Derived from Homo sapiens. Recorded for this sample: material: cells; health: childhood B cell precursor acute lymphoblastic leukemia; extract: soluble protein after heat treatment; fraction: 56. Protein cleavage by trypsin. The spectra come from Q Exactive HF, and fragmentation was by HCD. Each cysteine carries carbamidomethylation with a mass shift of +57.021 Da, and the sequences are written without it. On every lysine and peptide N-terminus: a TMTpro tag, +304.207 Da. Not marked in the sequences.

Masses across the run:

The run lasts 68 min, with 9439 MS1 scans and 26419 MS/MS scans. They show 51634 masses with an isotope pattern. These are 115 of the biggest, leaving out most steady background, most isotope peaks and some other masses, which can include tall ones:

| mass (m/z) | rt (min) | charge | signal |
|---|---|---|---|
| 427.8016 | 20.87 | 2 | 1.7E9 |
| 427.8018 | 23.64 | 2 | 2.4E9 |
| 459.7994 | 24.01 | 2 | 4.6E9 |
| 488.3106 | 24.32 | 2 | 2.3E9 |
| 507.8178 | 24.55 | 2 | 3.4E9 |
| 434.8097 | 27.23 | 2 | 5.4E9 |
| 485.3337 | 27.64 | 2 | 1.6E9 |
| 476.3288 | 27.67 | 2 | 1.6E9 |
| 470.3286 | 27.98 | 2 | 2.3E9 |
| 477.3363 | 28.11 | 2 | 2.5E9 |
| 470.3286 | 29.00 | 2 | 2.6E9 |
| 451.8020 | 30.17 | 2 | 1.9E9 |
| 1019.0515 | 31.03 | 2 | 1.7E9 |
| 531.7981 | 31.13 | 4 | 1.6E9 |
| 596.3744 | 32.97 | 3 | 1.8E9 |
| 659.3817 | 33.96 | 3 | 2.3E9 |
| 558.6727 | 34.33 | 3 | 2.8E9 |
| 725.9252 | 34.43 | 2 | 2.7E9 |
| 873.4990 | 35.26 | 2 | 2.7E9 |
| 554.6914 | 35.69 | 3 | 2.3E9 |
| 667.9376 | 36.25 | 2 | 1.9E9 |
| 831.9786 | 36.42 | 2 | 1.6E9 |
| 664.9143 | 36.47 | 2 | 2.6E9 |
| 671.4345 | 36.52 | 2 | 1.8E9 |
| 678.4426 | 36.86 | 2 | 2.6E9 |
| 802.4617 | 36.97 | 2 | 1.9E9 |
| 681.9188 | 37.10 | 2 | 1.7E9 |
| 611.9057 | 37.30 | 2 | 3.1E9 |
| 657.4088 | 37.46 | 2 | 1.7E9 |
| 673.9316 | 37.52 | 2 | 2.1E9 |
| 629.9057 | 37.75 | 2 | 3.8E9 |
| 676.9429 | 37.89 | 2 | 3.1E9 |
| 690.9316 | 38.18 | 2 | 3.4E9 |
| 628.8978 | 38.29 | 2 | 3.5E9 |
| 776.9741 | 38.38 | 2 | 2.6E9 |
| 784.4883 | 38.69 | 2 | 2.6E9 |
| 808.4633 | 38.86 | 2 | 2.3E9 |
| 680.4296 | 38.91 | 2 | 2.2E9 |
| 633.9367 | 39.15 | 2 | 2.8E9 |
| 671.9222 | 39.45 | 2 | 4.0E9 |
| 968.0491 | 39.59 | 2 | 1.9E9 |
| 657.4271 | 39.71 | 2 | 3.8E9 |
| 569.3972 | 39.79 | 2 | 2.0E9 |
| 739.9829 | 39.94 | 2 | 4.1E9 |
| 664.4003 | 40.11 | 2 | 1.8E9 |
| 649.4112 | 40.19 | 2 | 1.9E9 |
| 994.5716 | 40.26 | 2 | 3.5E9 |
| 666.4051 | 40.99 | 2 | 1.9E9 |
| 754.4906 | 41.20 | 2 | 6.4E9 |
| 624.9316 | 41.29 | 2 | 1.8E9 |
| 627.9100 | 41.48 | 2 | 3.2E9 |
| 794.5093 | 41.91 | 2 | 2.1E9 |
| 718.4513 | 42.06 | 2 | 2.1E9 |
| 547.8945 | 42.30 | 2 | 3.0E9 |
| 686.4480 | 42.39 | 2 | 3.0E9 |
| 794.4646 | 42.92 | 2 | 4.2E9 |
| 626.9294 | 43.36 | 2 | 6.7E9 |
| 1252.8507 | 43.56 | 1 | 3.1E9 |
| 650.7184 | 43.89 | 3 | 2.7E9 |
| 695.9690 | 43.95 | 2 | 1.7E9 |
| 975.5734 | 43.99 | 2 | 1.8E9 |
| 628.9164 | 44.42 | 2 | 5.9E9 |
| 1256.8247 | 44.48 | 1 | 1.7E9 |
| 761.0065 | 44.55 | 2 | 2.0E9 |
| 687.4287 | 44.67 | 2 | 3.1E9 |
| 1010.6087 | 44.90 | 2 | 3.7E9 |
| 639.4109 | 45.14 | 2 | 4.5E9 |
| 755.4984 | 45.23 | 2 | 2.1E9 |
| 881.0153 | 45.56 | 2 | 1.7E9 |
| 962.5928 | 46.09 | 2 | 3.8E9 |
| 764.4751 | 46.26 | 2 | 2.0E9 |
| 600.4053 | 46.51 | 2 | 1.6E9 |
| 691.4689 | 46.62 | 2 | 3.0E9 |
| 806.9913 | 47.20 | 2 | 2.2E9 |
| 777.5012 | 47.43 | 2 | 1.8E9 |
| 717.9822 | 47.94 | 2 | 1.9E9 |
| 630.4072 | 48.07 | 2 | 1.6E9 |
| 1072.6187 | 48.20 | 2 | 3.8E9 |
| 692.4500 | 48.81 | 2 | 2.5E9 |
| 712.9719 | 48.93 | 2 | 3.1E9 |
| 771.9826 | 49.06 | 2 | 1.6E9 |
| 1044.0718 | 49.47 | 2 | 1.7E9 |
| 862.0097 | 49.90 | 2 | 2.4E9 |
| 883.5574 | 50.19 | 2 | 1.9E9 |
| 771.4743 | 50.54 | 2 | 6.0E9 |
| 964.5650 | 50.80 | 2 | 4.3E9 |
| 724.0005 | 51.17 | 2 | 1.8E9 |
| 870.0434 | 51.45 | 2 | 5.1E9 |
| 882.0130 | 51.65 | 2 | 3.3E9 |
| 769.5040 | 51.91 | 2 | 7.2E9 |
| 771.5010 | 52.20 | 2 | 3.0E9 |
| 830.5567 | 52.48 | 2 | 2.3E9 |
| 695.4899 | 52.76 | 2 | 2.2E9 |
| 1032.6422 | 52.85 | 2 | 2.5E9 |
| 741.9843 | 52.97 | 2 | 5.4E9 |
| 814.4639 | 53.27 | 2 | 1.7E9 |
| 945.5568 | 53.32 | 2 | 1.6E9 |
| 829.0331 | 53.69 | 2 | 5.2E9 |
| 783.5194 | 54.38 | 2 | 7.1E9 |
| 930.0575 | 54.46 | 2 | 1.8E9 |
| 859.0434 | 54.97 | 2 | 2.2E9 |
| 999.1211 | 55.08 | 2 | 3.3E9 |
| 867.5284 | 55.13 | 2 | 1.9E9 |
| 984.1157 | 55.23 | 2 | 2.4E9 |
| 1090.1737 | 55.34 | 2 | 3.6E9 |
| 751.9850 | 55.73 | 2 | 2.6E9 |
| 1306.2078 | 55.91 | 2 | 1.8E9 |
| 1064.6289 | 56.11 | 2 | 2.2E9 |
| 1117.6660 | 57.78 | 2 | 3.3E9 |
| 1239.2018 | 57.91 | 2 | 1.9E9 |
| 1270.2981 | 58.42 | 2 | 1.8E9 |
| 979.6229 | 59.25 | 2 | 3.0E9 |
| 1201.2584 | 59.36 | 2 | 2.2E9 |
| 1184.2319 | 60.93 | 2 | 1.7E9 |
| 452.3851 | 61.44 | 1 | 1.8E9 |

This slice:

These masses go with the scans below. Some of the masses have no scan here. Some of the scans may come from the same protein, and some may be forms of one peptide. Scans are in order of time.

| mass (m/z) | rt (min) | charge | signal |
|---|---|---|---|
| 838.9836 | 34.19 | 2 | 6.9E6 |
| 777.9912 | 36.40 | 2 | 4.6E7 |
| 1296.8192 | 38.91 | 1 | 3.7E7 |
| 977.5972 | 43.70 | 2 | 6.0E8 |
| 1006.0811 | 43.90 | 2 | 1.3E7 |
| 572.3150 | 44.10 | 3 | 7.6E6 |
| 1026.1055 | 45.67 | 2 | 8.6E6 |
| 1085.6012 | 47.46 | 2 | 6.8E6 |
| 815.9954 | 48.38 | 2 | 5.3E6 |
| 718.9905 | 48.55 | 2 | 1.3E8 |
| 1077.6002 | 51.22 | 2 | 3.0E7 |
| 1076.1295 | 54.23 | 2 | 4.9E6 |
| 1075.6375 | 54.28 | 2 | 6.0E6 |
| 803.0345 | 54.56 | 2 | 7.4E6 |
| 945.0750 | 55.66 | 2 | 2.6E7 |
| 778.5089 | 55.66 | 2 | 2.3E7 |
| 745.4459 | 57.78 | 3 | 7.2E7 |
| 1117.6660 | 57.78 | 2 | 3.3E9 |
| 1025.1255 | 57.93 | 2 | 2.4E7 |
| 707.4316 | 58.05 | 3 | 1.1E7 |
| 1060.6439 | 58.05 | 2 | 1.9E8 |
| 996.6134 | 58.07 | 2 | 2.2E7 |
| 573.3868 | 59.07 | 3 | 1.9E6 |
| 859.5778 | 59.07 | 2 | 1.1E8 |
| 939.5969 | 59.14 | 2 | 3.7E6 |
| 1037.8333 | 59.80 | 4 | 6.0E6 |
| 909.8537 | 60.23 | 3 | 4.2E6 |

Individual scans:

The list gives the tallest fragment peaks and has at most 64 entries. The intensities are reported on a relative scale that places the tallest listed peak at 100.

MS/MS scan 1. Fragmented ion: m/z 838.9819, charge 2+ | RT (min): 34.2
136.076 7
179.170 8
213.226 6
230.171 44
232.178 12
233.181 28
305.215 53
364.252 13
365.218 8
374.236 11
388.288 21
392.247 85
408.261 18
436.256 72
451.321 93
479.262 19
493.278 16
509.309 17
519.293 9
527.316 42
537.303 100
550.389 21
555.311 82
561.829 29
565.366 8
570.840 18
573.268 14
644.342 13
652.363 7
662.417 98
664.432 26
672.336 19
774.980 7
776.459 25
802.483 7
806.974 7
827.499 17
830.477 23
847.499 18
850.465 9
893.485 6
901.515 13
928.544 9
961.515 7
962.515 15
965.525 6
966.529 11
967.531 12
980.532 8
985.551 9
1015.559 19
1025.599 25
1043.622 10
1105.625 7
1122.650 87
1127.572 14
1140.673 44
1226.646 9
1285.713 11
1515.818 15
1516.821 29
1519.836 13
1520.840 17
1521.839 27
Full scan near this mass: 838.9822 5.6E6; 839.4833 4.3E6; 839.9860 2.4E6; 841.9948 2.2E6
Annotation: 305.215 cleaved tag | 365.218 PPVA internal | 408.261 a1 | 436.256 b1 | 451.321 y1 | 479.262 PPVAN internal | 509.309 a2 | 519.293 b2-18 | 537.303 b2 | 565.366 y2 | 570.840 y8(2+) | 662.417 y3 | 776.459 y4 | 802.483 a5 | 830.477 b5 | 847.499 y5 | 901.515 b6 | 1015.559 b7 | 1043.622 y7 | 1140.673 y8 | 1226.646 b9
Matches: {"MTPPVANPNK": "90%"}

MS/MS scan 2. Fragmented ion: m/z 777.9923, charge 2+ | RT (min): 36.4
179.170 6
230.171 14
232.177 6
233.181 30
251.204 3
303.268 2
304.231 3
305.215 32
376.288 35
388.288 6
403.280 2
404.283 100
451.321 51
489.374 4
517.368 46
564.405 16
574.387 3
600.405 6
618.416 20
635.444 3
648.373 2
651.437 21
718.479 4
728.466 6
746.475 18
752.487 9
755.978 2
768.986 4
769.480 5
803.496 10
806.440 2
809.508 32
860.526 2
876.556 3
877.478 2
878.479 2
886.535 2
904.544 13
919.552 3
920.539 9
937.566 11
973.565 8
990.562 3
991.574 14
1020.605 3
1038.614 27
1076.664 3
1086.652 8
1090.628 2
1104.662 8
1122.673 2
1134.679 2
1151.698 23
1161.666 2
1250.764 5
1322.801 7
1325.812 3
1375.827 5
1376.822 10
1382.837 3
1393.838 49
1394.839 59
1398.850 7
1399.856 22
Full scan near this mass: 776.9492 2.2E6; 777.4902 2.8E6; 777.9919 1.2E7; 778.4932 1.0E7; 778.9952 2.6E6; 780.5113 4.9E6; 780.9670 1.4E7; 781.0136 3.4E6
Annotation: 305.215 cleaved tag | 376.288 a1 | 404.283 b1 | 451.321 y1 | 489.374 a2 | 517.368 b2 | 564.405 y2 | 600.405 b3-18 | 618.416 b3 | 651.437 y3 | 718.479 a4 | 728.466 b4-18 | 746.475 b4 | 752.487 y4 | 768.986 prec-18(2+) | 769.480 prec-17(2+) | 803.496 b5 | 809.508 y5 | 886.535 b6-18 | 904.544 b6 | 919.552 y6-18 | 920.539 y6-17 | 937.566 y6 | 973.565 b7-18 | 991.574 b7 | 1020.605 y7-18 | 1038.614 y7 | 1076.664 a8 | 1086.652 b8-18 | 1104.662 b8 | 1134.679 y8-17 | 1151.698 y8
Matches: {"VITQGTSLK": "99%"}

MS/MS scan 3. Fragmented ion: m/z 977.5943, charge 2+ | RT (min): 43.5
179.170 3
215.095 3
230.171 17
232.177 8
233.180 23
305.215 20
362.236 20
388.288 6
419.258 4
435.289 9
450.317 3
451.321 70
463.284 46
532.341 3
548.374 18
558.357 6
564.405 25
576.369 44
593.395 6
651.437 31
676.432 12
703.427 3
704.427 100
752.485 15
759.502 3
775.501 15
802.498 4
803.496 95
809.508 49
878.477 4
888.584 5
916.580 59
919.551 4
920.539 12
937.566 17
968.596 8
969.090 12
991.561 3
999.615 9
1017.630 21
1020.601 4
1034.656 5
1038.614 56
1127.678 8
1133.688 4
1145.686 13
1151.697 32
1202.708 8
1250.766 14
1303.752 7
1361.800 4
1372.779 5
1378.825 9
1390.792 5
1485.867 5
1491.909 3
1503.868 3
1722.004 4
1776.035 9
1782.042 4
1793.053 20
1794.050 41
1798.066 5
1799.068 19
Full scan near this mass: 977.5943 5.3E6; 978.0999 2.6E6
Compared with scan 2, the neutral mass is about 399.20 Da heavier. Recurring here: scan 2's y1, y2, y3, y4, y5, y6, y7 and y8. Moved by the same mass: scan 2's b1 to 803.496 (b5 here), b2 to 916.580 (b6 here), b3 to 1017.630 (b7 here), b4 to 1145.686 (b8 here), b5 to 1202.708 (b9 here).
Annotation: 305.215 cleaved tag | 362.236 b1 | 435.289 a2 | 451.321 y1 | 463.284 b2 | 548.374 a3 | 558.357 b3-18 | 564.405 y2 | 576.369 b3 | 651.437 y3 | 676.432 a4 | 704.427 b4 | 752.485 y4 | 775.501 a5 | 803.496 b5 | 809.508 y5 | 888.584 a6 | 916.580 b6 | 919.551 y6-18 | 920.539 y6-17 | 937.566 y6 | 968.596 prec-18(2+) | 969.090 prec-17(2+) | 999.615 b7-18 | 1017.630 b7 | 1020.601 y7-18 | 1038.614 y7 | 1127.678 b8-18 | 1133.688 y8-18 | 1145.686 b8 | 1151.697 y8 | 1202.708 b9 | 1250.766 y9 | 1303.752 b10 | 1361.800 y10-17 | 1372.779 b11-18 | 1378.825 y10 | 1390.792 b11 | 1485.867 b12-18 | 1491.909 y11 | 1503.868 b12
Matches: {"GTIQVITQGTSLK": "99%"}

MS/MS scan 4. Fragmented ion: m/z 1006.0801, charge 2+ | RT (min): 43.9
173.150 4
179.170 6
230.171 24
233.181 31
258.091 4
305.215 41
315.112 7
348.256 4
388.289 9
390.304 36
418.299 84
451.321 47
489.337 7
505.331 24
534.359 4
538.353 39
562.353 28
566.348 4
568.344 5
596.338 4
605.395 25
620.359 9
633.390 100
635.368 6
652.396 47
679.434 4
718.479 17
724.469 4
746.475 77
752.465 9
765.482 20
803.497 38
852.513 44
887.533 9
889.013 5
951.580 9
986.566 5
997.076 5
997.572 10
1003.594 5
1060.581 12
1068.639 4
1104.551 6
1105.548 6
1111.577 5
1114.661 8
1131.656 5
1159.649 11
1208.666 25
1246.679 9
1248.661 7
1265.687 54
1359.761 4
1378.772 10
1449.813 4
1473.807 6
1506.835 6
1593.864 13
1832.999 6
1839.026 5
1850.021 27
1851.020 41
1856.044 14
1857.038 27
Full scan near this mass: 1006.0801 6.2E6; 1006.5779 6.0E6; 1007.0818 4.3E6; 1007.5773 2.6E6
Annotation: 258.091 PC internal | 305.215 cleaved tag | 315.112 GPC internal | 390.304 a1 | 418.299 b1 | 451.321 y1 | 505.331 b2 | 534.359 a3 | 538.353 y2 | 562.353 b3 | 605.395 a4 | 633.390 b4 | 635.368 y3-17 | 652.396 y3 | 718.479 a5 | 746.475 b5 | 765.482 y4 | 803.497 b6 | 852.513 y5 | 951.580 y6 | 997.076 prec-18(2+) | 997.572 prec-17(2+) | 1060.581 b8 | 1131.656 a9 | 1159.649 b9 | 1208.666 y8 | 1246.679 b10 | 1248.661 y9-17 | 1265.687 y9 | 1359.761 b11 | 1378.772 y10 | 1449.813 y11 | 1473.807 b12 | 1506.835 y12 | 1593.864 y13
Matches: {"ISGAIGPCVSLNSK": "99%"}

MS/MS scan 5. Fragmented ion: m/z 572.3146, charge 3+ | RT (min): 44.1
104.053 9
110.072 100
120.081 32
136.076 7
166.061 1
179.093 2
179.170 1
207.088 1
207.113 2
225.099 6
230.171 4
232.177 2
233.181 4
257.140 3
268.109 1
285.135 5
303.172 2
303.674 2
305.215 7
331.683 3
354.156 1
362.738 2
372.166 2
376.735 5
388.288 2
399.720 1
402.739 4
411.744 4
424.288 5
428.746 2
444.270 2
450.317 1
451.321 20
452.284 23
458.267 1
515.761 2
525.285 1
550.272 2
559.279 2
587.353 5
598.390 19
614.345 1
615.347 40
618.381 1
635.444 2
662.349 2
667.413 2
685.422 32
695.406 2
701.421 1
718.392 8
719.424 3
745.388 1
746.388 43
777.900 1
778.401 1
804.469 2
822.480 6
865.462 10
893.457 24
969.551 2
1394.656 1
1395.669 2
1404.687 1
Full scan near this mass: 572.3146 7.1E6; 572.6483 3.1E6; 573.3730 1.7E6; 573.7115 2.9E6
Annotation: 104.053 immonium M | 110.072 immonium H | 120.081 immonium F | 136.076 immonium Y | 207.088 HS-18 internal | 225.099 HS internal | 257.140 FH-28 internal | 285.135 FH internal | 305.215 cleaved tag | 354.156 FHS-18 internal | 372.166 FHS internal | 402.739 y4-18(2+) | 411.744 y4(2+) | 424.288 a1 | 451.321 y1 | 452.284 b1 | 515.761 b5(2+) | 550.272 b6-18(2+) | 559.279 b6(2+) | 587.353 a2 | 598.390 y2 | 615.347 b2 | 667.413 y3-18 | 685.422 y3 | 718.392 a3 | 746.388 b3 | 804.469 y4-18 | 822.480 y4 | 865.462 a4 | 893.457 b4 | 969.551 y5
Matches: {"FYMFHSFK": "99%"}

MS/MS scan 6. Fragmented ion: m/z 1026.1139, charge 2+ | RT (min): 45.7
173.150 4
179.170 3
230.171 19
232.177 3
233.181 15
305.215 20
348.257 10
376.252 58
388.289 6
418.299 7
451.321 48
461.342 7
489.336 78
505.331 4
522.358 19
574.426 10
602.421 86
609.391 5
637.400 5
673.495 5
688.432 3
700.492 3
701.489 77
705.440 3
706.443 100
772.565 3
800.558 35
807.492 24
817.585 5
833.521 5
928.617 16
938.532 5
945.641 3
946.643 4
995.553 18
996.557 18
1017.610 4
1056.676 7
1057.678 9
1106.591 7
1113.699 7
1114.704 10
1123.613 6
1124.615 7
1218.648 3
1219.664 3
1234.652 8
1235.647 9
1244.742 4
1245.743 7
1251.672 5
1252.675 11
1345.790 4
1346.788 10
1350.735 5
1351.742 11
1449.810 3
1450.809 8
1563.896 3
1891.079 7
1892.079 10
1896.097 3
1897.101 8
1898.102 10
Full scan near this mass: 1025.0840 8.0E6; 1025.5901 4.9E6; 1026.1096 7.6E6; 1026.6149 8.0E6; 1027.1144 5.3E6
Annotation: 305.215 cleaved tag | 348.257 a1 | 376.252 b1 | 451.321 y1 | 461.342 a2 | 489.336 b2 | 505.331 y2-17 | 522.358 y2 | 574.426 a3 | 602.421 b3 | 609.391 y3 | 673.495 a4 | 688.432 y4-18 | 701.489 b4 | 706.443 y4 | 772.565 a5 | 800.558 b5 | 807.492 y5 | 928.617 b6 | 938.532 y6 | 995.553 y7 | 996.557 y7+i | 1017.610 prec-17(2+) | 1056.676 b7 | 1057.678 b7+i | 1106.591 y8-17 | 1113.699 b8 | 1123.613 y8 | 1124.615 y8+i | 1234.652 y9-17 | 1235.647 y9-17+i | 1244.742 b9 | 1251.672 y9 | 1345.790 b10 | 1350.735 y10 | 1449.810 y11
Matches: {"ALIVVQQGMTPSAK": "99%"}

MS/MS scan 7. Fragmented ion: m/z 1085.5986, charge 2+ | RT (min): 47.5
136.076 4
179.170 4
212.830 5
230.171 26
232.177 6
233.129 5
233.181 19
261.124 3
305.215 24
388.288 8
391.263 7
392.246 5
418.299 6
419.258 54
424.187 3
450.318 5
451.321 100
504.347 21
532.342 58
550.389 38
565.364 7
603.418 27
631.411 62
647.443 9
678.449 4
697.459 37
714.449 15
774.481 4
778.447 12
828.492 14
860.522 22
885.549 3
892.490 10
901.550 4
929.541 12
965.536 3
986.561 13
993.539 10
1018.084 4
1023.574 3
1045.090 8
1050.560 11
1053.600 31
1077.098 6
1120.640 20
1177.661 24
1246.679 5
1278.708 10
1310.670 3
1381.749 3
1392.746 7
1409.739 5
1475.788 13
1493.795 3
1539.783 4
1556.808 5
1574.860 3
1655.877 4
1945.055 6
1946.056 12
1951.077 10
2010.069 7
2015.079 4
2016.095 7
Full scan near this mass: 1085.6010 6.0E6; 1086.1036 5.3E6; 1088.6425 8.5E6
Annotation: 136.076 immonium Y | 233.129 PY-28 internal | 261.124 PY internal | 305.215 cleaved tag | 391.263 a1 | 419.258 b1 | 424.187 PYY internal | 451.321 y1 | 504.347 a2 | 532.342 b2 | 550.389 y2 | 603.418 a3 | 631.411 b3 | 697.459 y3 | 714.449 b4-64 | 778.447 b4 | 828.492 b5-64 | 860.522 y4 | 892.490 b5 | 929.541 b6-64 | 986.561 b7-64 | 993.539 b6 | 1050.560 b7 | 1053.600 prec-64(2+) | 1120.640 y6 | 1177.661 y7 | 1246.679 b9-64 | 1278.708 y8 | 1310.670 b9 | 1392.746 y9 | 1409.739 b10-64 | 1475.788 y10-64 | 1539.783 y10 | 1556.808 b11-64 | 1574.860 y11-64 | 1655.877 b12-64
Matches: {"NLVM[Oxidation]NTGPYYFVK": "99%"}

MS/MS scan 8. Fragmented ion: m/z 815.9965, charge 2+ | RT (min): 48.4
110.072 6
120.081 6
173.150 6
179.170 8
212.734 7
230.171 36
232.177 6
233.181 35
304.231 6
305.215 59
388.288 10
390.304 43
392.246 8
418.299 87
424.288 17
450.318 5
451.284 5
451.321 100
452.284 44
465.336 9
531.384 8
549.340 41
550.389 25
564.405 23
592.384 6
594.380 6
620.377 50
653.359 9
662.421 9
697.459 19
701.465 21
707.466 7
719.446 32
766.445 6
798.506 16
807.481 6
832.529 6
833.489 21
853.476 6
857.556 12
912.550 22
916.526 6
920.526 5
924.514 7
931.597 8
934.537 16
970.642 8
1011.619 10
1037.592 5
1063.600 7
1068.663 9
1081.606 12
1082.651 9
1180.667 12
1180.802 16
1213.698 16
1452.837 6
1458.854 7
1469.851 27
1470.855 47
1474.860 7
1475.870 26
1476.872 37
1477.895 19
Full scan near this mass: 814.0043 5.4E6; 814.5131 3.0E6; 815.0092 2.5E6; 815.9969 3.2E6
Annotation: 120.081 immonium F | 305.215 cleaved tag | 390.304 a1 | 418.299 b1 | 451.321 y1 | 531.384 b2 | 564.405 y2 | 807.481 prec-17(2+) | 920.526 b5 | 1180.667 b7 | 1213.698 y7
Matches: {"LLCQTFIK": "80%"}
Looks chimeric with: FPILGVHLK, 2+, precursor 816.53. Ions: 549.340 b2 | 662.421 b3 | 701.465 y3 | 832.529 b5 | 857.556 y5 | 931.597 b6 | 970.642 y6

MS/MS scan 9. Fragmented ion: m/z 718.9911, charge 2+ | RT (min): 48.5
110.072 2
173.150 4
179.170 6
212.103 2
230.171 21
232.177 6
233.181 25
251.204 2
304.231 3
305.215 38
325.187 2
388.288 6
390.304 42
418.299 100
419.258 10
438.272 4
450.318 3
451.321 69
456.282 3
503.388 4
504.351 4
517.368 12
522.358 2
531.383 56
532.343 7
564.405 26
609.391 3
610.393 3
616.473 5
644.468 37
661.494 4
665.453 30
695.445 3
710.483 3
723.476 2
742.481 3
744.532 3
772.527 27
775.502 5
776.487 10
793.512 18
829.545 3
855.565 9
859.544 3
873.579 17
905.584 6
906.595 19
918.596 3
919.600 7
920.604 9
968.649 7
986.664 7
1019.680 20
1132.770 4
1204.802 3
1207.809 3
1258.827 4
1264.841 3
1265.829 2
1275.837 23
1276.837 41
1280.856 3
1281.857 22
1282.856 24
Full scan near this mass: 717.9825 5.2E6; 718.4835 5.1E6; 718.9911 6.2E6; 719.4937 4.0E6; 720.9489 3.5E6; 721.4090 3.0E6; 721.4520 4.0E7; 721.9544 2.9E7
Annotation: 305.215 cleaved tag | 390.304 a1 | 418.299 b1 | 451.321 y1 | 456.282 LLQT internal | 503.388 a2 | 531.383 b2 | 564.405 y2 | 616.473 a3 | 644.468 b3 | 665.453 y3 | 710.483 prec-17(2+) | 744.532 a4 | 772.527 b4 | 775.502 y4-18 | 776.487 y4-17 | 793.512 y4 | 855.565 b5-18 | 873.579 b5 | 906.595 y5 | 968.649 b6-18 | 986.664 b6 | 1019.680 y6
Matches: {"ILLQTIK": "90%", "IILQTIK": "5%"}

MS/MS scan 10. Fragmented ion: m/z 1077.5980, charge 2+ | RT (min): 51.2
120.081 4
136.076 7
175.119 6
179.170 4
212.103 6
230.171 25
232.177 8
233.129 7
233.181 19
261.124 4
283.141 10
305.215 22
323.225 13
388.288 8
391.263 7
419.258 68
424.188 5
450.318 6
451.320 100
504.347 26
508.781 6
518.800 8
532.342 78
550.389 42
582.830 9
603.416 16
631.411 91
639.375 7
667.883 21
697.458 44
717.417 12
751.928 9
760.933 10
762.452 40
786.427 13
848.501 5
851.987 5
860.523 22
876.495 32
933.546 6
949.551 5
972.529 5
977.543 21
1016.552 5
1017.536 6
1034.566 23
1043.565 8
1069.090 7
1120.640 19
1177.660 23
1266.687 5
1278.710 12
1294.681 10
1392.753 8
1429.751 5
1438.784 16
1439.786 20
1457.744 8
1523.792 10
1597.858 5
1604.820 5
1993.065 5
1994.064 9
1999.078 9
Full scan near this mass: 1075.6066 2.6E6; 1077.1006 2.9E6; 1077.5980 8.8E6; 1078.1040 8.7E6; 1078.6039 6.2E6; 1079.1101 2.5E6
Compared with scan 7, the neutral mass is about 16.00 Da lighter. The peaks in common include scan 7's y1, y2, y3, y4, y6, y7, y8 and y9. Shifted by that mass: that scan's b4 to 762.452, b5 to 876.495, b6 to 977.543, b7 to 1034.566, b9 to 1294.681.
Annotation: 120.081 immonium F | 136.076 immonium Y | 233.129 PY-28 internal | 261.124 PY internal | 305.215 cleaved tag | 391.263 a1 | 419.258 b1 | 424.188 PYY internal | 451.320 y1 | 504.347 a2 | 532.342 b2 | 550.389 y2 | 603.416 a3 | 631.411 b3 | 697.458 y3 | 762.452 b4 | 848.501 a5 | 860.523 y4 | 876.495 b5 | 949.551 a6 | 977.543 b6 | 1016.552 b7-18 | 1017.536 b7-17 | 1034.566 b7 | 1069.090 prec-17(2+) | 1120.640 y6 | 1177.660 y7 | 1266.687 a9 | 1278.710 y8 | 1294.681 b9 | 1392.753 y9 | 1429.751 a10 | 1457.744 b10 | 1523.792 y10 | 1604.820 b11
Matches: {"NLVMNTGPYYFVK": "99%"}

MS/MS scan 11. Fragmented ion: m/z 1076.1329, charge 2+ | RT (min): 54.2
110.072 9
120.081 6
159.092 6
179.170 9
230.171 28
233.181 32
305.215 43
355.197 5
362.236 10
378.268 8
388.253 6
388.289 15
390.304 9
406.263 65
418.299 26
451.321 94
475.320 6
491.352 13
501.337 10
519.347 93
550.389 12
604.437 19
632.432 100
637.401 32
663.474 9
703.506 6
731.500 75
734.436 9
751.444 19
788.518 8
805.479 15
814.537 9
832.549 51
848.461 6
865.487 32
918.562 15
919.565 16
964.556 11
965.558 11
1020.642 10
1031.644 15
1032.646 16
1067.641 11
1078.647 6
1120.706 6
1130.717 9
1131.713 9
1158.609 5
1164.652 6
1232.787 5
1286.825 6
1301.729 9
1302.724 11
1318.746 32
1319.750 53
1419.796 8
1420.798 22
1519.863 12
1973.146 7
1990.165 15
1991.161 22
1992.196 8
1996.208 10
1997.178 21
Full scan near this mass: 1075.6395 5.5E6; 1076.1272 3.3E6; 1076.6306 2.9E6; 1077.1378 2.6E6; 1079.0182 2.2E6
Annotation: 159.092 immonium W | 305.215 cleaved tag | 355.197 VTPG internal | 378.268 a1 | 406.263 b1 | 451.321 y1 | 491.352 a2 | 501.337 b2-18 | 519.347 b2 | 604.437 a3 | 632.432 b3 | 637.401 y2 | 703.506 a4 | 731.500 b4 | 751.444 y3 | 814.537 b5-18 | 832.549 b5 | 848.461 y4-17 | 865.487 y4 | 964.556 y5 | 965.558 y5+i | 1301.729 y9-17 | 1302.724 y9-17+i | 1318.746 y9 | 1319.750 y9+i | 1419.796 y10 | 1420.798 y10+i
Matches: {"TLIVTPGSLVNNWK with an M+1 precursor": "45%"}

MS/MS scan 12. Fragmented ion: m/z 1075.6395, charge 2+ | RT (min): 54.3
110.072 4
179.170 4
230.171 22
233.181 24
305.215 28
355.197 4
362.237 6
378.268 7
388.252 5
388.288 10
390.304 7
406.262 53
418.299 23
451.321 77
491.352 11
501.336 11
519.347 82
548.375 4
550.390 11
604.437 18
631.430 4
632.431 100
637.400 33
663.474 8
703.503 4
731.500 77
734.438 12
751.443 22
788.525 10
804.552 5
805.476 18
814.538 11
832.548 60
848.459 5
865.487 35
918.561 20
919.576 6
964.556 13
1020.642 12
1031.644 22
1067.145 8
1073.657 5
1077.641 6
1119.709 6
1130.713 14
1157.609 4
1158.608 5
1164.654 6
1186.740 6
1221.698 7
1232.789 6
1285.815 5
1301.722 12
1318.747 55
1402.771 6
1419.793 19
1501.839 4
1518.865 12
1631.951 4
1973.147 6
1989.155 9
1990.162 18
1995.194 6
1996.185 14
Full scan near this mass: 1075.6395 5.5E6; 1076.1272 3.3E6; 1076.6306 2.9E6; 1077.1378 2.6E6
Annotation: 305.215 cleaved tag | 355.197 VTPG internal | 378.268 a1 | 406.262 b1 | 451.321 y1 | 491.352 a2 | 501.336 b2-18 | 519.347 b2 | 604.437 a3 | 632.431 b3 | 637.400 y2 | 703.503 a4 | 731.500 b4 | 751.443 y3 | 804.552 a5 | 814.538 b5-18 | 832.548 b5 | 848.459 y4-17 | 865.487 y4 | 964.556 y5 | 1073.657 b8 | 1077.641 y6 | 1186.740 b9 | 1221.698 y8 | 1285.815 b10 | 1301.722 y9-17 | 1318.747 y9 | 1402.771 y10-17 | 1419.793 y10 | 1501.839 y11-17 | 1518.865 y11 | 1631.951 y12
Matches: {"TLIVTPGSLVNNWK": "90%"}

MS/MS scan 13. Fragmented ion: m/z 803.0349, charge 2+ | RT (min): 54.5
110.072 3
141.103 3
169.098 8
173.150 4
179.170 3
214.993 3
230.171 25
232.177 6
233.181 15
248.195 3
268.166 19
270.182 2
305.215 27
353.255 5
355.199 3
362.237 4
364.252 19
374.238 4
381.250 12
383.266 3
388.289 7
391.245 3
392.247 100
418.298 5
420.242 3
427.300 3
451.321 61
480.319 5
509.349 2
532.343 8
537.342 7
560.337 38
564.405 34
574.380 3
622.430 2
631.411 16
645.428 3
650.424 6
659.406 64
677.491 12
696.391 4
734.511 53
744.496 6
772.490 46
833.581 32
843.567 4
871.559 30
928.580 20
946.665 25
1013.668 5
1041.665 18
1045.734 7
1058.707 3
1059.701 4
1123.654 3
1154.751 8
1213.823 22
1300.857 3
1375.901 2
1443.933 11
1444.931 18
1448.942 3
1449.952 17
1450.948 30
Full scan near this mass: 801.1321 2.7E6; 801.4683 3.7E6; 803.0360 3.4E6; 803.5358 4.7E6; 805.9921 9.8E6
Annotation: 141.103 PA-28 internal | 169.098 PA internal | 268.166 PAV internal | 270.182 IVG internal | 305.215 cleaved tag | 364.252 a1 | 381.250 PAVI internal | 383.266 AVIV internal | 392.247 b1 | 451.321 y1 | 480.319 PAVIV internal | 532.343 a3 | 537.342 PAVIVG internal | 560.337 b3 | 564.405 y2 | 631.411 a4 | 659.406 b4 | 677.491 y3 | 734.511 y4 | 744.496 a5 | 772.490 b5 | 833.581 y5 | 843.567 a6 | 871.559 b6 | 928.580 b7 | 946.665 y6 | 1013.668 a8 | 1041.665 b8 | 1045.734 y7 | 1154.751 b9 | 1213.823 y9
Matches: {"SPAVIVGLLK": "99%"}

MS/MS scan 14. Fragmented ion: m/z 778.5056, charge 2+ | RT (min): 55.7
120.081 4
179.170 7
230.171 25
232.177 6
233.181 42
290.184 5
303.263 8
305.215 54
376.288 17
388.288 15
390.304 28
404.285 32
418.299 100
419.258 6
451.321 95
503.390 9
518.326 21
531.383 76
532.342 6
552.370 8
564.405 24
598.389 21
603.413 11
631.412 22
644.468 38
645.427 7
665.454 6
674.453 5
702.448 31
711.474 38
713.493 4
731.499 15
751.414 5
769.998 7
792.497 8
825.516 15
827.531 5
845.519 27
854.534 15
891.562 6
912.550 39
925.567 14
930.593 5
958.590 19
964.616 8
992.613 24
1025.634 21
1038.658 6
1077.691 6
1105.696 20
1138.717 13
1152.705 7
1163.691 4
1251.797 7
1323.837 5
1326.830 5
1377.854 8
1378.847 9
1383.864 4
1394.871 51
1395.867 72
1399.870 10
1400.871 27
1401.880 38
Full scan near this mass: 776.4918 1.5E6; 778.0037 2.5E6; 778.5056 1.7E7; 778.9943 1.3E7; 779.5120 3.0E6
Annotation: 120.081 immonium F | 305.215 cleaved tag | 390.304 a1 | 418.299 b1 | 451.321 y1 | 503.390 a2 | 531.383 b2 | 564.405 y2 | 644.468 b3 | 711.474 y3 | 713.493 b4-18 | 731.499 b4 | 769.998 prec-17(2+) | 825.516 y4 | 827.531 b5-18 | 912.550 y5 | 964.616 a6 | 992.613 b6 | 1025.634 y6 | 1105.696 b7 | 1138.717 y7
Matches: {"LIISNFLK": "99%"}

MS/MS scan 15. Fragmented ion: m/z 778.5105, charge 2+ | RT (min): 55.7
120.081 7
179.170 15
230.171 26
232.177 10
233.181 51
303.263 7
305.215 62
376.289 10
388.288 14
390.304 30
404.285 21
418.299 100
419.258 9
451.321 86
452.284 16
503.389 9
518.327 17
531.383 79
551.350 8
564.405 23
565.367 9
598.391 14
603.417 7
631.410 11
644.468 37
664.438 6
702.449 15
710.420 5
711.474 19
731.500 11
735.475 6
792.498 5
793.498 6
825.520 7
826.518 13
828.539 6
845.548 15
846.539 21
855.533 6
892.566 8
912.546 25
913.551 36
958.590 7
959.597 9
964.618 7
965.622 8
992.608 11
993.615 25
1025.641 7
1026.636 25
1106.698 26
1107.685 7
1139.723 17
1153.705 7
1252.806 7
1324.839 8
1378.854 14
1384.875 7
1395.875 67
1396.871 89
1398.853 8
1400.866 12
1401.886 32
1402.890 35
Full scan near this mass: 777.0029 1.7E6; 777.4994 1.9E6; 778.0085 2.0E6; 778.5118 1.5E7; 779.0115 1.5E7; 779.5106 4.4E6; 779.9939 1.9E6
The same precursor as scan 14 and at about the same time. Recurring here: scan 14's b4, b6, y1, y2, y3, y4, y5 and y6.
Annotation: 120.081 immonium F | 305.215 cleaved tag | 390.304 a1 | 418.299 b1 | 451.321 y1 | 503.389 a2 | 531.383 b2 | 564.405 y2 | 644.468 b3 | 711.474 y3 | 731.500 b4 | 825.520 y4 | 845.548 b5 | 912.546 y5 | 964.618 a6 | 992.608 b6 | 1025.641 y6
Matches: {"LIISNFLK": "99%"}

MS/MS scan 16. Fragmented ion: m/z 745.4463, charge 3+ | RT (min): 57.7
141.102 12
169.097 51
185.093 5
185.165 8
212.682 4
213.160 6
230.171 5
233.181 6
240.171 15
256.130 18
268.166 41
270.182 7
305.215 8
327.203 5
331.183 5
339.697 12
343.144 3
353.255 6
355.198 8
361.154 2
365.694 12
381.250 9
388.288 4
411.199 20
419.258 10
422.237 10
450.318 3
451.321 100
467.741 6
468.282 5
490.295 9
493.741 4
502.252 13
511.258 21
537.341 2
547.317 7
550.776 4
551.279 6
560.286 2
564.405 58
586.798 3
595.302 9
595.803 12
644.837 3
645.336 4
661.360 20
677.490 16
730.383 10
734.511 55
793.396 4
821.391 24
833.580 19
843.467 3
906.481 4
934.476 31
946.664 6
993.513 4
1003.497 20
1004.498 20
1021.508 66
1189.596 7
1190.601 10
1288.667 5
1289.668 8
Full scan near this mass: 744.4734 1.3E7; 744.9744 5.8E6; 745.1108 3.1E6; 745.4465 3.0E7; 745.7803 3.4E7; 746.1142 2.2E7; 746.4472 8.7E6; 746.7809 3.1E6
Relative to scan 13, the neutral mass is about 629.26 Da heavier. Recurring here: scan 13's y1, y2, y3, y4, y5 and y6. Shifted by that mass: scan 13's b1 to 1021.508 (b7 here), b3 to 1189.596 (b9 here), b4 to 1288.667 (b10 here).
Annotation: 141.102 PA-28 internal | 169.097 PA internal | 185.093 SP internal | 185.165 VI-28 internal | 213.160 VI internal | 256.130 SPA internal | 268.166 PAV internal | 270.182 IVG internal | 305.215 cleaved tag | 343.144 CLS-18 internal | 355.198 SPAV internal | 361.154 CLS internal | 381.250 PAVI internal | 419.258 b1 | 451.321 y1 | 490.295 b2 | 537.341 PAVIVG internal | 547.317 b3 | 564.405 y2 | 661.360 b4 | 677.490 y3 | 734.511 y4 | 793.396 a5 | 821.391 b5 | 833.580 y5 | 906.481 a6 | 934.476 b6 | 946.664 y6 | 993.513 a7 | 1003.497 b7-18 | 1004.498 b7-18+i | 1021.508 b7 | 1189.596 b9 | 1190.601 b9+i | 1288.667 b10 | 1289.668 b10+i
Matches: {"NAGNCLSPAVIVGLLK": "99%"}

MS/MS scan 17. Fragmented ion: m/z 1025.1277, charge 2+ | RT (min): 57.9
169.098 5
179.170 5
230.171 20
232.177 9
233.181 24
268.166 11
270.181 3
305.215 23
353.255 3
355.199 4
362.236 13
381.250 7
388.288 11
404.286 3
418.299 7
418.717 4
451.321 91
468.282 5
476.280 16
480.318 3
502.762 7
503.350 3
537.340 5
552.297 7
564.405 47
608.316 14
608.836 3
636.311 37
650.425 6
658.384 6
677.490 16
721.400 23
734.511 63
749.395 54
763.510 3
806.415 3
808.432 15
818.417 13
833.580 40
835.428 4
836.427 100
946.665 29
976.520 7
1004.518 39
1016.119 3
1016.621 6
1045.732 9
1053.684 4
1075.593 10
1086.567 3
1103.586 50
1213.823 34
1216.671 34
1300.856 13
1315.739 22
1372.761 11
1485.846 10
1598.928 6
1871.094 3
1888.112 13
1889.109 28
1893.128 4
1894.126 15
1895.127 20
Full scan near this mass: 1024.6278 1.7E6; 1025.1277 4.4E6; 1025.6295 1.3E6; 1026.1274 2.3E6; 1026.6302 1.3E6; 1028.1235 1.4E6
Compared with scan 16, the neutral mass is about 185.08 Da lighter. Recurring here: scan 16's y1, y2, y3, y4, y5 and y6. Shifted by that mass: scan 16's b3 to 362.236 (b1 here), b4 to 476.280 (b2 here), b5 to 636.311 (b3 here), b6 to 749.395 (b4 here), b7 to 836.427 (b5 here).
Annotation: 169.098 PA internal | 268.166 PAV internal | 270.181 IVG internal | 305.215 cleaved tag | 355.199 SPAV internal | 362.236 b1 | 381.250 PAVI internal | 451.321 y1 | 476.280 b2 | 480.318 PAVIV internal | 537.340 PAVIVG internal | 564.405 y2 | 608.316 a3 | 636.311 b3 | 677.490 y3 | 721.400 a4 | 734.511 y4 | 749.395 b4 | 808.432 a5 | 818.417 b5-18 | 833.580 y5 | 836.427 b5 | 946.665 y6 | 976.520 a7 | 1004.518 b7 | 1016.119 prec-18(2+) | 1016.621 prec-17(2+) | 1045.732 y7 | 1075.593 a8 | 1086.567 b8-17 | 1103.586 b8 | 1213.823 y9 | 1216.671 b9 | 1300.856 y10 | 1315.739 b10 | 1372.761 b11 | 1485.846 b12 | 1598.928 b13
Matches: {"GNCLSPAVIVGLLK": "99%"}

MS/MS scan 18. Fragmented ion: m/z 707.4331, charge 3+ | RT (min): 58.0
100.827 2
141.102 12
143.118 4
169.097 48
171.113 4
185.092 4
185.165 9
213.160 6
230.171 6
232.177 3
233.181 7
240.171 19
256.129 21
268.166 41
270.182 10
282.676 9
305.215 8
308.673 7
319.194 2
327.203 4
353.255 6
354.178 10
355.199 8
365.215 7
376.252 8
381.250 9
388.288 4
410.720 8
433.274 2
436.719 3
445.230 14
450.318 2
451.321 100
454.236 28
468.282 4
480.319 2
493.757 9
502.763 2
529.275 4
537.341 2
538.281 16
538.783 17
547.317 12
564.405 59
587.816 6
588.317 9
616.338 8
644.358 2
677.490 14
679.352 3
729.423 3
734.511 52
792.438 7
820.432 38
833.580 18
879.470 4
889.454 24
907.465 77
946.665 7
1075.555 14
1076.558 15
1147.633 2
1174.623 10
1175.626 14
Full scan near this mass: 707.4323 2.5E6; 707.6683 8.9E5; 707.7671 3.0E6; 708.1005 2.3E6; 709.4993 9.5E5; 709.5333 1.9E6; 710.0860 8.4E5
Relative to scan 17, this peptide measures about 71.04 Da heavier. Recurring here: that scan's y1, y2, y3, y4, y5 and y6. Moved by the same mass: scan 17's b1 to 433.274 (b2 here), b2 to 547.317 (b3 here), b4 to 820.432 (b5 here), b5 to 907.465 (b6 here), b7 to 1075.555 (b8 here).
Annotation: 141.102 PA-28 internal | 143.118 AV-28 internal | 169.097 PA internal | 171.113 AV internal | 185.092 SP internal | 185.165 VI-28 internal | 213.160 VI internal | 256.129 SPA internal | 268.166 PAV internal | 270.182 IVG internal | 305.215 cleaved tag | 355.199 SPAV internal | 376.252 b1 | 381.250 PAVI internal | 433.274 b2 | 451.321 y1 | 480.319 PAVIV internal | 537.341 PAVIVG internal | 547.317 b3 | 564.405 y2 | 677.490 y3 | 734.511 y4 | 792.438 a5 | 820.432 b5 | 833.580 y5 | 879.470 a6 | 889.454 b6-18 | 907.465 b6 | 946.665 y6 | 1075.555 b8 | 1076.558 b8+i | 1174.623 b9 | 1175.626 b9+i
Matches: {"AGNCLSPAVIVGLLK": "99%"}

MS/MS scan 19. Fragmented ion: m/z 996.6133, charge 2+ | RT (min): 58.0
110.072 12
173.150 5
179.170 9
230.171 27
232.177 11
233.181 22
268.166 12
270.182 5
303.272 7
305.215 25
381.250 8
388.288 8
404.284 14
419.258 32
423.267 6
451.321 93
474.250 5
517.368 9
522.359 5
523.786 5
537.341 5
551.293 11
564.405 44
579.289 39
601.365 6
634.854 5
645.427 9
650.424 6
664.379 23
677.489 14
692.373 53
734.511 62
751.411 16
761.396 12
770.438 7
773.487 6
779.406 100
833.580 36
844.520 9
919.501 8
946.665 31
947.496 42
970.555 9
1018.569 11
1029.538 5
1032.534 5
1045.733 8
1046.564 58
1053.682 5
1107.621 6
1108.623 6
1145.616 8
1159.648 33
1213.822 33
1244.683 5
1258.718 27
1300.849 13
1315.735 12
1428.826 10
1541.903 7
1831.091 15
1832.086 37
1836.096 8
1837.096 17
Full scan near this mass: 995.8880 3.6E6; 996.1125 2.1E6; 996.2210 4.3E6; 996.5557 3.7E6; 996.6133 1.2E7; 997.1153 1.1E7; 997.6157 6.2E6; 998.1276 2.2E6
Against scan 17, this peptide measures about 57.03 Da lighter. Recurring here: that scan's y2, y3, y4, y5, y6, y7, y9 and y10. Moved by the same mass: that scan's b2 to 419.258 (b1 here), b3 to 579.289 (b2 here), b4 to 692.373 (b3 here), b5 to 779.406 (b4 here), b7 to 947.496 (b6 here).
Annotation: 268.166 PAV internal | 270.182 IVG internal | 305.215 cleaved tag | 381.250 PAVI internal | 419.258 b1 | 451.321 y1 | 537.341 PAVIVG internal | 551.293 a2 | 564.405 y2 | 579.289 b2 | 664.379 a3 | 677.489 y3 | 692.373 b3 | 734.511 y4 | 751.411 a4 | 761.396 b4-18 | 779.406 b4 | 833.580 y5 | 919.501 a6 | 946.665 y6 | 947.496 b6 | 1018.569 a7 | 1029.538 b7-17 | 1045.733 y7 | 1046.564 b7 | 1159.648 b8 | 1213.822 y9 | 1258.718 b9 | 1300.849 y10 | 1315.735 b10 | 1428.826 b11 | 1541.903 b12
Matches: {"NCLSPAVIVGLLK": "99%"}

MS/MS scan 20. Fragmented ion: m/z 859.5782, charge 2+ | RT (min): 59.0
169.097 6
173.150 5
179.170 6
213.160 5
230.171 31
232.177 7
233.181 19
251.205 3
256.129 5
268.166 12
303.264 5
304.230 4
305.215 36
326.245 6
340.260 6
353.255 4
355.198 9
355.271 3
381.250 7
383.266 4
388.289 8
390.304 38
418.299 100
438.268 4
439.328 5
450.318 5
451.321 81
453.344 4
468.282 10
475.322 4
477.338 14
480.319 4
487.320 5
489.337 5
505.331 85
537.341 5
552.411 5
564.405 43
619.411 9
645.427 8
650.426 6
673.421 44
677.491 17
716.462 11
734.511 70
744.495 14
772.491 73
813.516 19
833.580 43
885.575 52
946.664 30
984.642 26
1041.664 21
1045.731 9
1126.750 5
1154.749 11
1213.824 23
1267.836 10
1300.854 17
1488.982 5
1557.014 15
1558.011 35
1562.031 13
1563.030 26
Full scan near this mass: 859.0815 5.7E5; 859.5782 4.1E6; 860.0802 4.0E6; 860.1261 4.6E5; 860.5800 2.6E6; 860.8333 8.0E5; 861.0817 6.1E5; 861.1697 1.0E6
Compared with scan 13, this peptide measures about 113.09 Da heavier. Recurring here: that scan's y1, y2, y3, y4, y5, y6, y7 and y9. Moved by the same mass: scan 13's b1 to 505.331 (b2 here), b3 to 673.421 (b4 here), b4 to 772.491 (b5 here), b5 to 885.575 (b6 here), b6 to 984.642 (b7 here).
Annotation: 169.097 PA internal | 213.160 VI internal | 256.129 SPA internal | 268.166 PAV internal | 305.215 cleaved tag | 355.198 SPAV internal | 381.250 PAVI internal | 383.266 AVIV internal | 390.304 a1 | 418.299 b1 | 451.321 y1 | 477.338 a2 | 480.319 PAVIV internal | 487.320 b2-18 | 505.331 b2 | 537.341 PAVIVG internal | 564.405 y2 | 645.427 a4 | 673.421 b4 | 677.491 y3 | 734.511 y4 | 744.495 a5 | 772.491 b5 | 833.580 y5 | 885.575 b6 | 946.664 y6 | 984.642 b7 | 1041.664 b8 | 1045.731 y7 | 1126.750 a9 | 1154.749 b9 | 1213.824 y9 | 1267.836 b10 | 1300.854 y10
Matches: {"LSPAVIVGLLK": "99%"}

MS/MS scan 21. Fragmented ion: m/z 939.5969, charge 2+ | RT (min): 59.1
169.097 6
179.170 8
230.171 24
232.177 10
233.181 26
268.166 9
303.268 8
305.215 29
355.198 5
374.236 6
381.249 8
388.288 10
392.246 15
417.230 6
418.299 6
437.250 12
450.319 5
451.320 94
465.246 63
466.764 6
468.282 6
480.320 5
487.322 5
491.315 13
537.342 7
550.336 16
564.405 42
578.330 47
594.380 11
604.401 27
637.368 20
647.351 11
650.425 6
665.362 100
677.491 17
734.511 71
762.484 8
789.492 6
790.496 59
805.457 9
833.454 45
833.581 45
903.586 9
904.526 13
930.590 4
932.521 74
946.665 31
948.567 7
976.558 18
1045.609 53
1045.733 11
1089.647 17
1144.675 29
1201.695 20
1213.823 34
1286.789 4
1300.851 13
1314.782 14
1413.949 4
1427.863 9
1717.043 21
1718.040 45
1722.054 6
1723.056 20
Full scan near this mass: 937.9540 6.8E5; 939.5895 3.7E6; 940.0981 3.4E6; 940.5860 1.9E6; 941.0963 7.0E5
Compared with scan 19, the neutral mass is about 114.03 Da lighter. Recurring here: that scan's y2, y3, y4, y5, y6, y7, y9 and y10. Moved by the same mass: scan 19's b2 to 465.246 (b1 here), b3 to 578.330 (b2 here), b4 to 665.362 (b3 here), b6 to 833.454 (b5 here), b7 to 932.521 (b6 here).
Annotation: 169.097 PA internal | 268.166 PAV internal | 305.215 cleaved tag | 355.198 SPAV internal | 381.249 PAVI internal | 437.250 a1 | 451.320 y1 | 465.246 b1 | 480.320 PAVIV internal | 537.342 PAVIVG internal | 550.336 a2 | 564.405 y2 | 578.330 b2 | 637.368 a3 | 647.351 b3-18 | 665.362 b3 | 677.491 y3 | 734.511 y4 | 805.457 a5 | 833.454 b5 | 833.581 y5 | 904.526 a6 | 930.590 prec-18(2+) | 932.521 b6 | 946.665 y6 | 1045.609 b7 | 1045.733 y7 | 1144.675 b8 | 1201.695 b9 | 1213.823 y9 | 1286.789 a10 | 1300.851 y10 | 1314.782 b10 | 1413.949 y11 | 1427.863 b11
Matches: {"CLSPAVIVGLLK": "99%"}

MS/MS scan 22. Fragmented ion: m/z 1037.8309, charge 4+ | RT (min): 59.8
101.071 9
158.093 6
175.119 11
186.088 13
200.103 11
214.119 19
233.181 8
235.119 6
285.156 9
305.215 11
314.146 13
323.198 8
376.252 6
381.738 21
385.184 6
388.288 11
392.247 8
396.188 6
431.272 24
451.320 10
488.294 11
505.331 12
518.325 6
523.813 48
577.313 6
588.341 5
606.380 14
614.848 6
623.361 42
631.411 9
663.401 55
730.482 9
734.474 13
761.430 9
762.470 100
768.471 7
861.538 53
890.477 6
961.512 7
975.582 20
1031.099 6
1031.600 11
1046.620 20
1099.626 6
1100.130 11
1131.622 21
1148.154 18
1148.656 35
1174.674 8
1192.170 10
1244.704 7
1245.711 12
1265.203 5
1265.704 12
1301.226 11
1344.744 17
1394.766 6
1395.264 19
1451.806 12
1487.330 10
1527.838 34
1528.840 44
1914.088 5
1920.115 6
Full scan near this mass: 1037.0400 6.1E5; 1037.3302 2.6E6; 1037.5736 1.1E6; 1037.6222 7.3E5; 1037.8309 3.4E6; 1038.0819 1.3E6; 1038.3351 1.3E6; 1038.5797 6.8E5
Annotation: 101.071 immonium Q | 158.093 y1-17 | 175.119 y1 | 186.088 NA internal | 200.103 AQ internal | 214.119 VN internal | 235.119 PH internal | 285.156 VNA internal | 305.215 cleaved tag | 314.146 NAQ internal | 385.184 NAQA internal | 392.247 b1 | 505.331 b2 | 577.313 y5 | 606.380 b3 | 631.411 TKP internal | 663.401 b4 | 734.474 a5 | 761.430 y7 | 762.470 b5 | 768.471 PHTK internal | 861.538 b6 | 890.477 y8 | 961.512 y9 | 975.582 b7 | 1031.099 y16(2+) | 1031.600 y16(2+)+i | 1046.620 b8 | 1099.626 y17(2+) | 1100.130 y17(2+)+i | 1131.622 y11 | 1148.154 y18(2+) | 1148.656 y18(2+)+i | 1174.674 b9 | 1244.704 y12 | 1245.711 b10 | 1265.203 y20(2+) | 1265.704 y20(2+)+i | 1301.226 b20-18(2+) | 1394.766 y23(2+) | 1395.264 y23(2+)+i | 1451.806 b22(2+) | 1527.838 y14 | 1528.840 y14+i
Matches: {"SLTGVVNAQALTSAFSPHTKPWIGLAEALGTLMR with an M+2 precursor": "99%"}

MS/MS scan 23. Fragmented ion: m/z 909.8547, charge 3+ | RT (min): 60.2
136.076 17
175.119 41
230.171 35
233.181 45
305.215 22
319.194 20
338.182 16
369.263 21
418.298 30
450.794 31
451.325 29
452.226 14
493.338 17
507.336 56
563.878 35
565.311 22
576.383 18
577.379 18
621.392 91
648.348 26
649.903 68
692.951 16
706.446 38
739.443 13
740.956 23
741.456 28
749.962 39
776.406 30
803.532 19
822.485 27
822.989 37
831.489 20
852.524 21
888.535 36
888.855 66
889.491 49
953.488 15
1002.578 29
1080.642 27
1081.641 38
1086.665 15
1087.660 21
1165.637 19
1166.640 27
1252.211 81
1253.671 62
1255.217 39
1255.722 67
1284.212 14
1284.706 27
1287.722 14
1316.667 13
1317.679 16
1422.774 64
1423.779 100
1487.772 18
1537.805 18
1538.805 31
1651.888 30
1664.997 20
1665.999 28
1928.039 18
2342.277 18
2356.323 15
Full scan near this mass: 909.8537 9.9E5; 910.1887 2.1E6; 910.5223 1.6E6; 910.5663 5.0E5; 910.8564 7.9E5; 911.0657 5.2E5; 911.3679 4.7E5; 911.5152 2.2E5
Annotation: 136.076 immonium Y | 175.119 y1 | 305.215 cleaved tag | 338.182 y2 | 369.263 b1(2+) | 450.794 b2(2+) | 452.226 y3 | 507.336 b3(2+) | 563.878 b4(2+) | 565.311 y4 | 621.392 b5(2+) | 648.348 y5-64 | 649.903 b6(2+) | 706.446 b7(2+) | 740.956 b8-18(2+) | 741.456 b8-18(2+)+i | 749.962 b8(2+) | 776.406 y6-64 | 822.485 b9-18(2+) | 822.989 b9-18(2+)+i | 831.489 b9(2+) | 889.491 y7-64 | 953.488 y7 | 1002.578 y8-64 | 1165.637 y9-64 | 1166.640 y9-64+i | 1316.667 y10 | 1317.679 y10+i | 1422.774 y12-64 | 1423.779 y12-64+i | 1537.805 y13-64 | 1538.805 y13-64+i
Matches: {"KYLLDGISYLLQM[Oxidation]LNYR": "99%"}

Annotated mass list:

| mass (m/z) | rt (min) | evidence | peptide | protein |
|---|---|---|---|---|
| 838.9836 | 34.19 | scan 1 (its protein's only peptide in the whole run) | MTPPVANPNK | MAML3 (rests on one peptide) |
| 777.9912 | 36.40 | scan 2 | VITQGTSLK | PHGDH |
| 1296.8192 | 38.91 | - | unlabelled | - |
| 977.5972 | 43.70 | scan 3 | GTIQVITQGTSLK | PHGDH |
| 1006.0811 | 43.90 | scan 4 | ISGAIGPCVSLNSK | SEC23A |
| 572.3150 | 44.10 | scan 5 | FYMFHSFK | CCNK |
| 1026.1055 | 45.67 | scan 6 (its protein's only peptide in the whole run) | ALIVVQQGMTPSAK | POLR2E (rests on one peptide) |
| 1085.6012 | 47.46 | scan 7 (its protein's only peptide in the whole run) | NLVM[Oxidation]NTGPYYFVK | RPP40 (rests on one peptide) |
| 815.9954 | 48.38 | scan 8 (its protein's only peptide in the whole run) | LLCQTFIK (uncertain) | EIF2AK1, if the peptide is right (rests on one peptide) |
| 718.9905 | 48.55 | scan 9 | ILLQTIK | CCNK (or a close relative) |
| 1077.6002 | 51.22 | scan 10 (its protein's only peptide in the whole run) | NLVMNTGPYYFVK | RPP40 (rests on one peptide) |
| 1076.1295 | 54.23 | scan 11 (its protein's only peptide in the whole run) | TLIVTPGSLVNNWK with an M+1 precursor (only a guess) | RAD54B, if the peptide is right (rests on one peptide) |
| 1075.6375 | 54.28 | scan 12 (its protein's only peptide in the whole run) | TLIVTPGSLVNNWK | RAD54B (rests on one peptide) |
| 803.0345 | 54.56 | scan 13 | SPAVIVGLLK | PHGDH |
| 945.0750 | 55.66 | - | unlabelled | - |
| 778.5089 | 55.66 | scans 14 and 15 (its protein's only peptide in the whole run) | LIISNFLK | PRAG1 (rests on one peptide) |
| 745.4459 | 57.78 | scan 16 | NAGNCLSPAVIVGLLK | PHGDH |
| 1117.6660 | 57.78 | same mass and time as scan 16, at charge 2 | NAGNCLSPAVIVGLLK | PHGDH |
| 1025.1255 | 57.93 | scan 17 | GNCLSPAVIVGLLK | PHGDH |
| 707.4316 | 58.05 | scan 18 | AGNCLSPAVIVGLLK | PHGDH |
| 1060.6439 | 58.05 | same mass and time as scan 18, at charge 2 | AGNCLSPAVIVGLLK | PHGDH |
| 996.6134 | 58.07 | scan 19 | NCLSPAVIVGLLK | PHGDH |
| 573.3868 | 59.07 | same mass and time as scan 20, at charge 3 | LSPAVIVGLLK | PHGDH |
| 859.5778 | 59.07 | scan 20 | LSPAVIVGLLK | PHGDH |
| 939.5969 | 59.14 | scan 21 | CLSPAVIVGLLK | PHGDH |
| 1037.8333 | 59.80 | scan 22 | SLTGVVNAQALTSAFSPHTKPWIGLAEALGTLMR with an M+2 precursor | PHGDH |
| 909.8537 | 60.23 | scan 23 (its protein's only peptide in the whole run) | KYLLDGISYLLQM[Oxidation]LNYR | RIMOC1 (rests on one peptide) |

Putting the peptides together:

- Scans 2, 3, 13, 16, 17, 18, 19, 20, 21 and 22: 10 peptides of D-3-phosphoglycerate dehydrogenase (PHGDH, O43175). These scans cover residues 311-344 and 352-380 of its 533 residues.
- Scans 5 and 9: 2 peptides of Cyclin-K (CCNK, O75909). These scans cover residues 81-88 and 146-152 of its 580 residues. 1 of the peptides could also come from a close relative.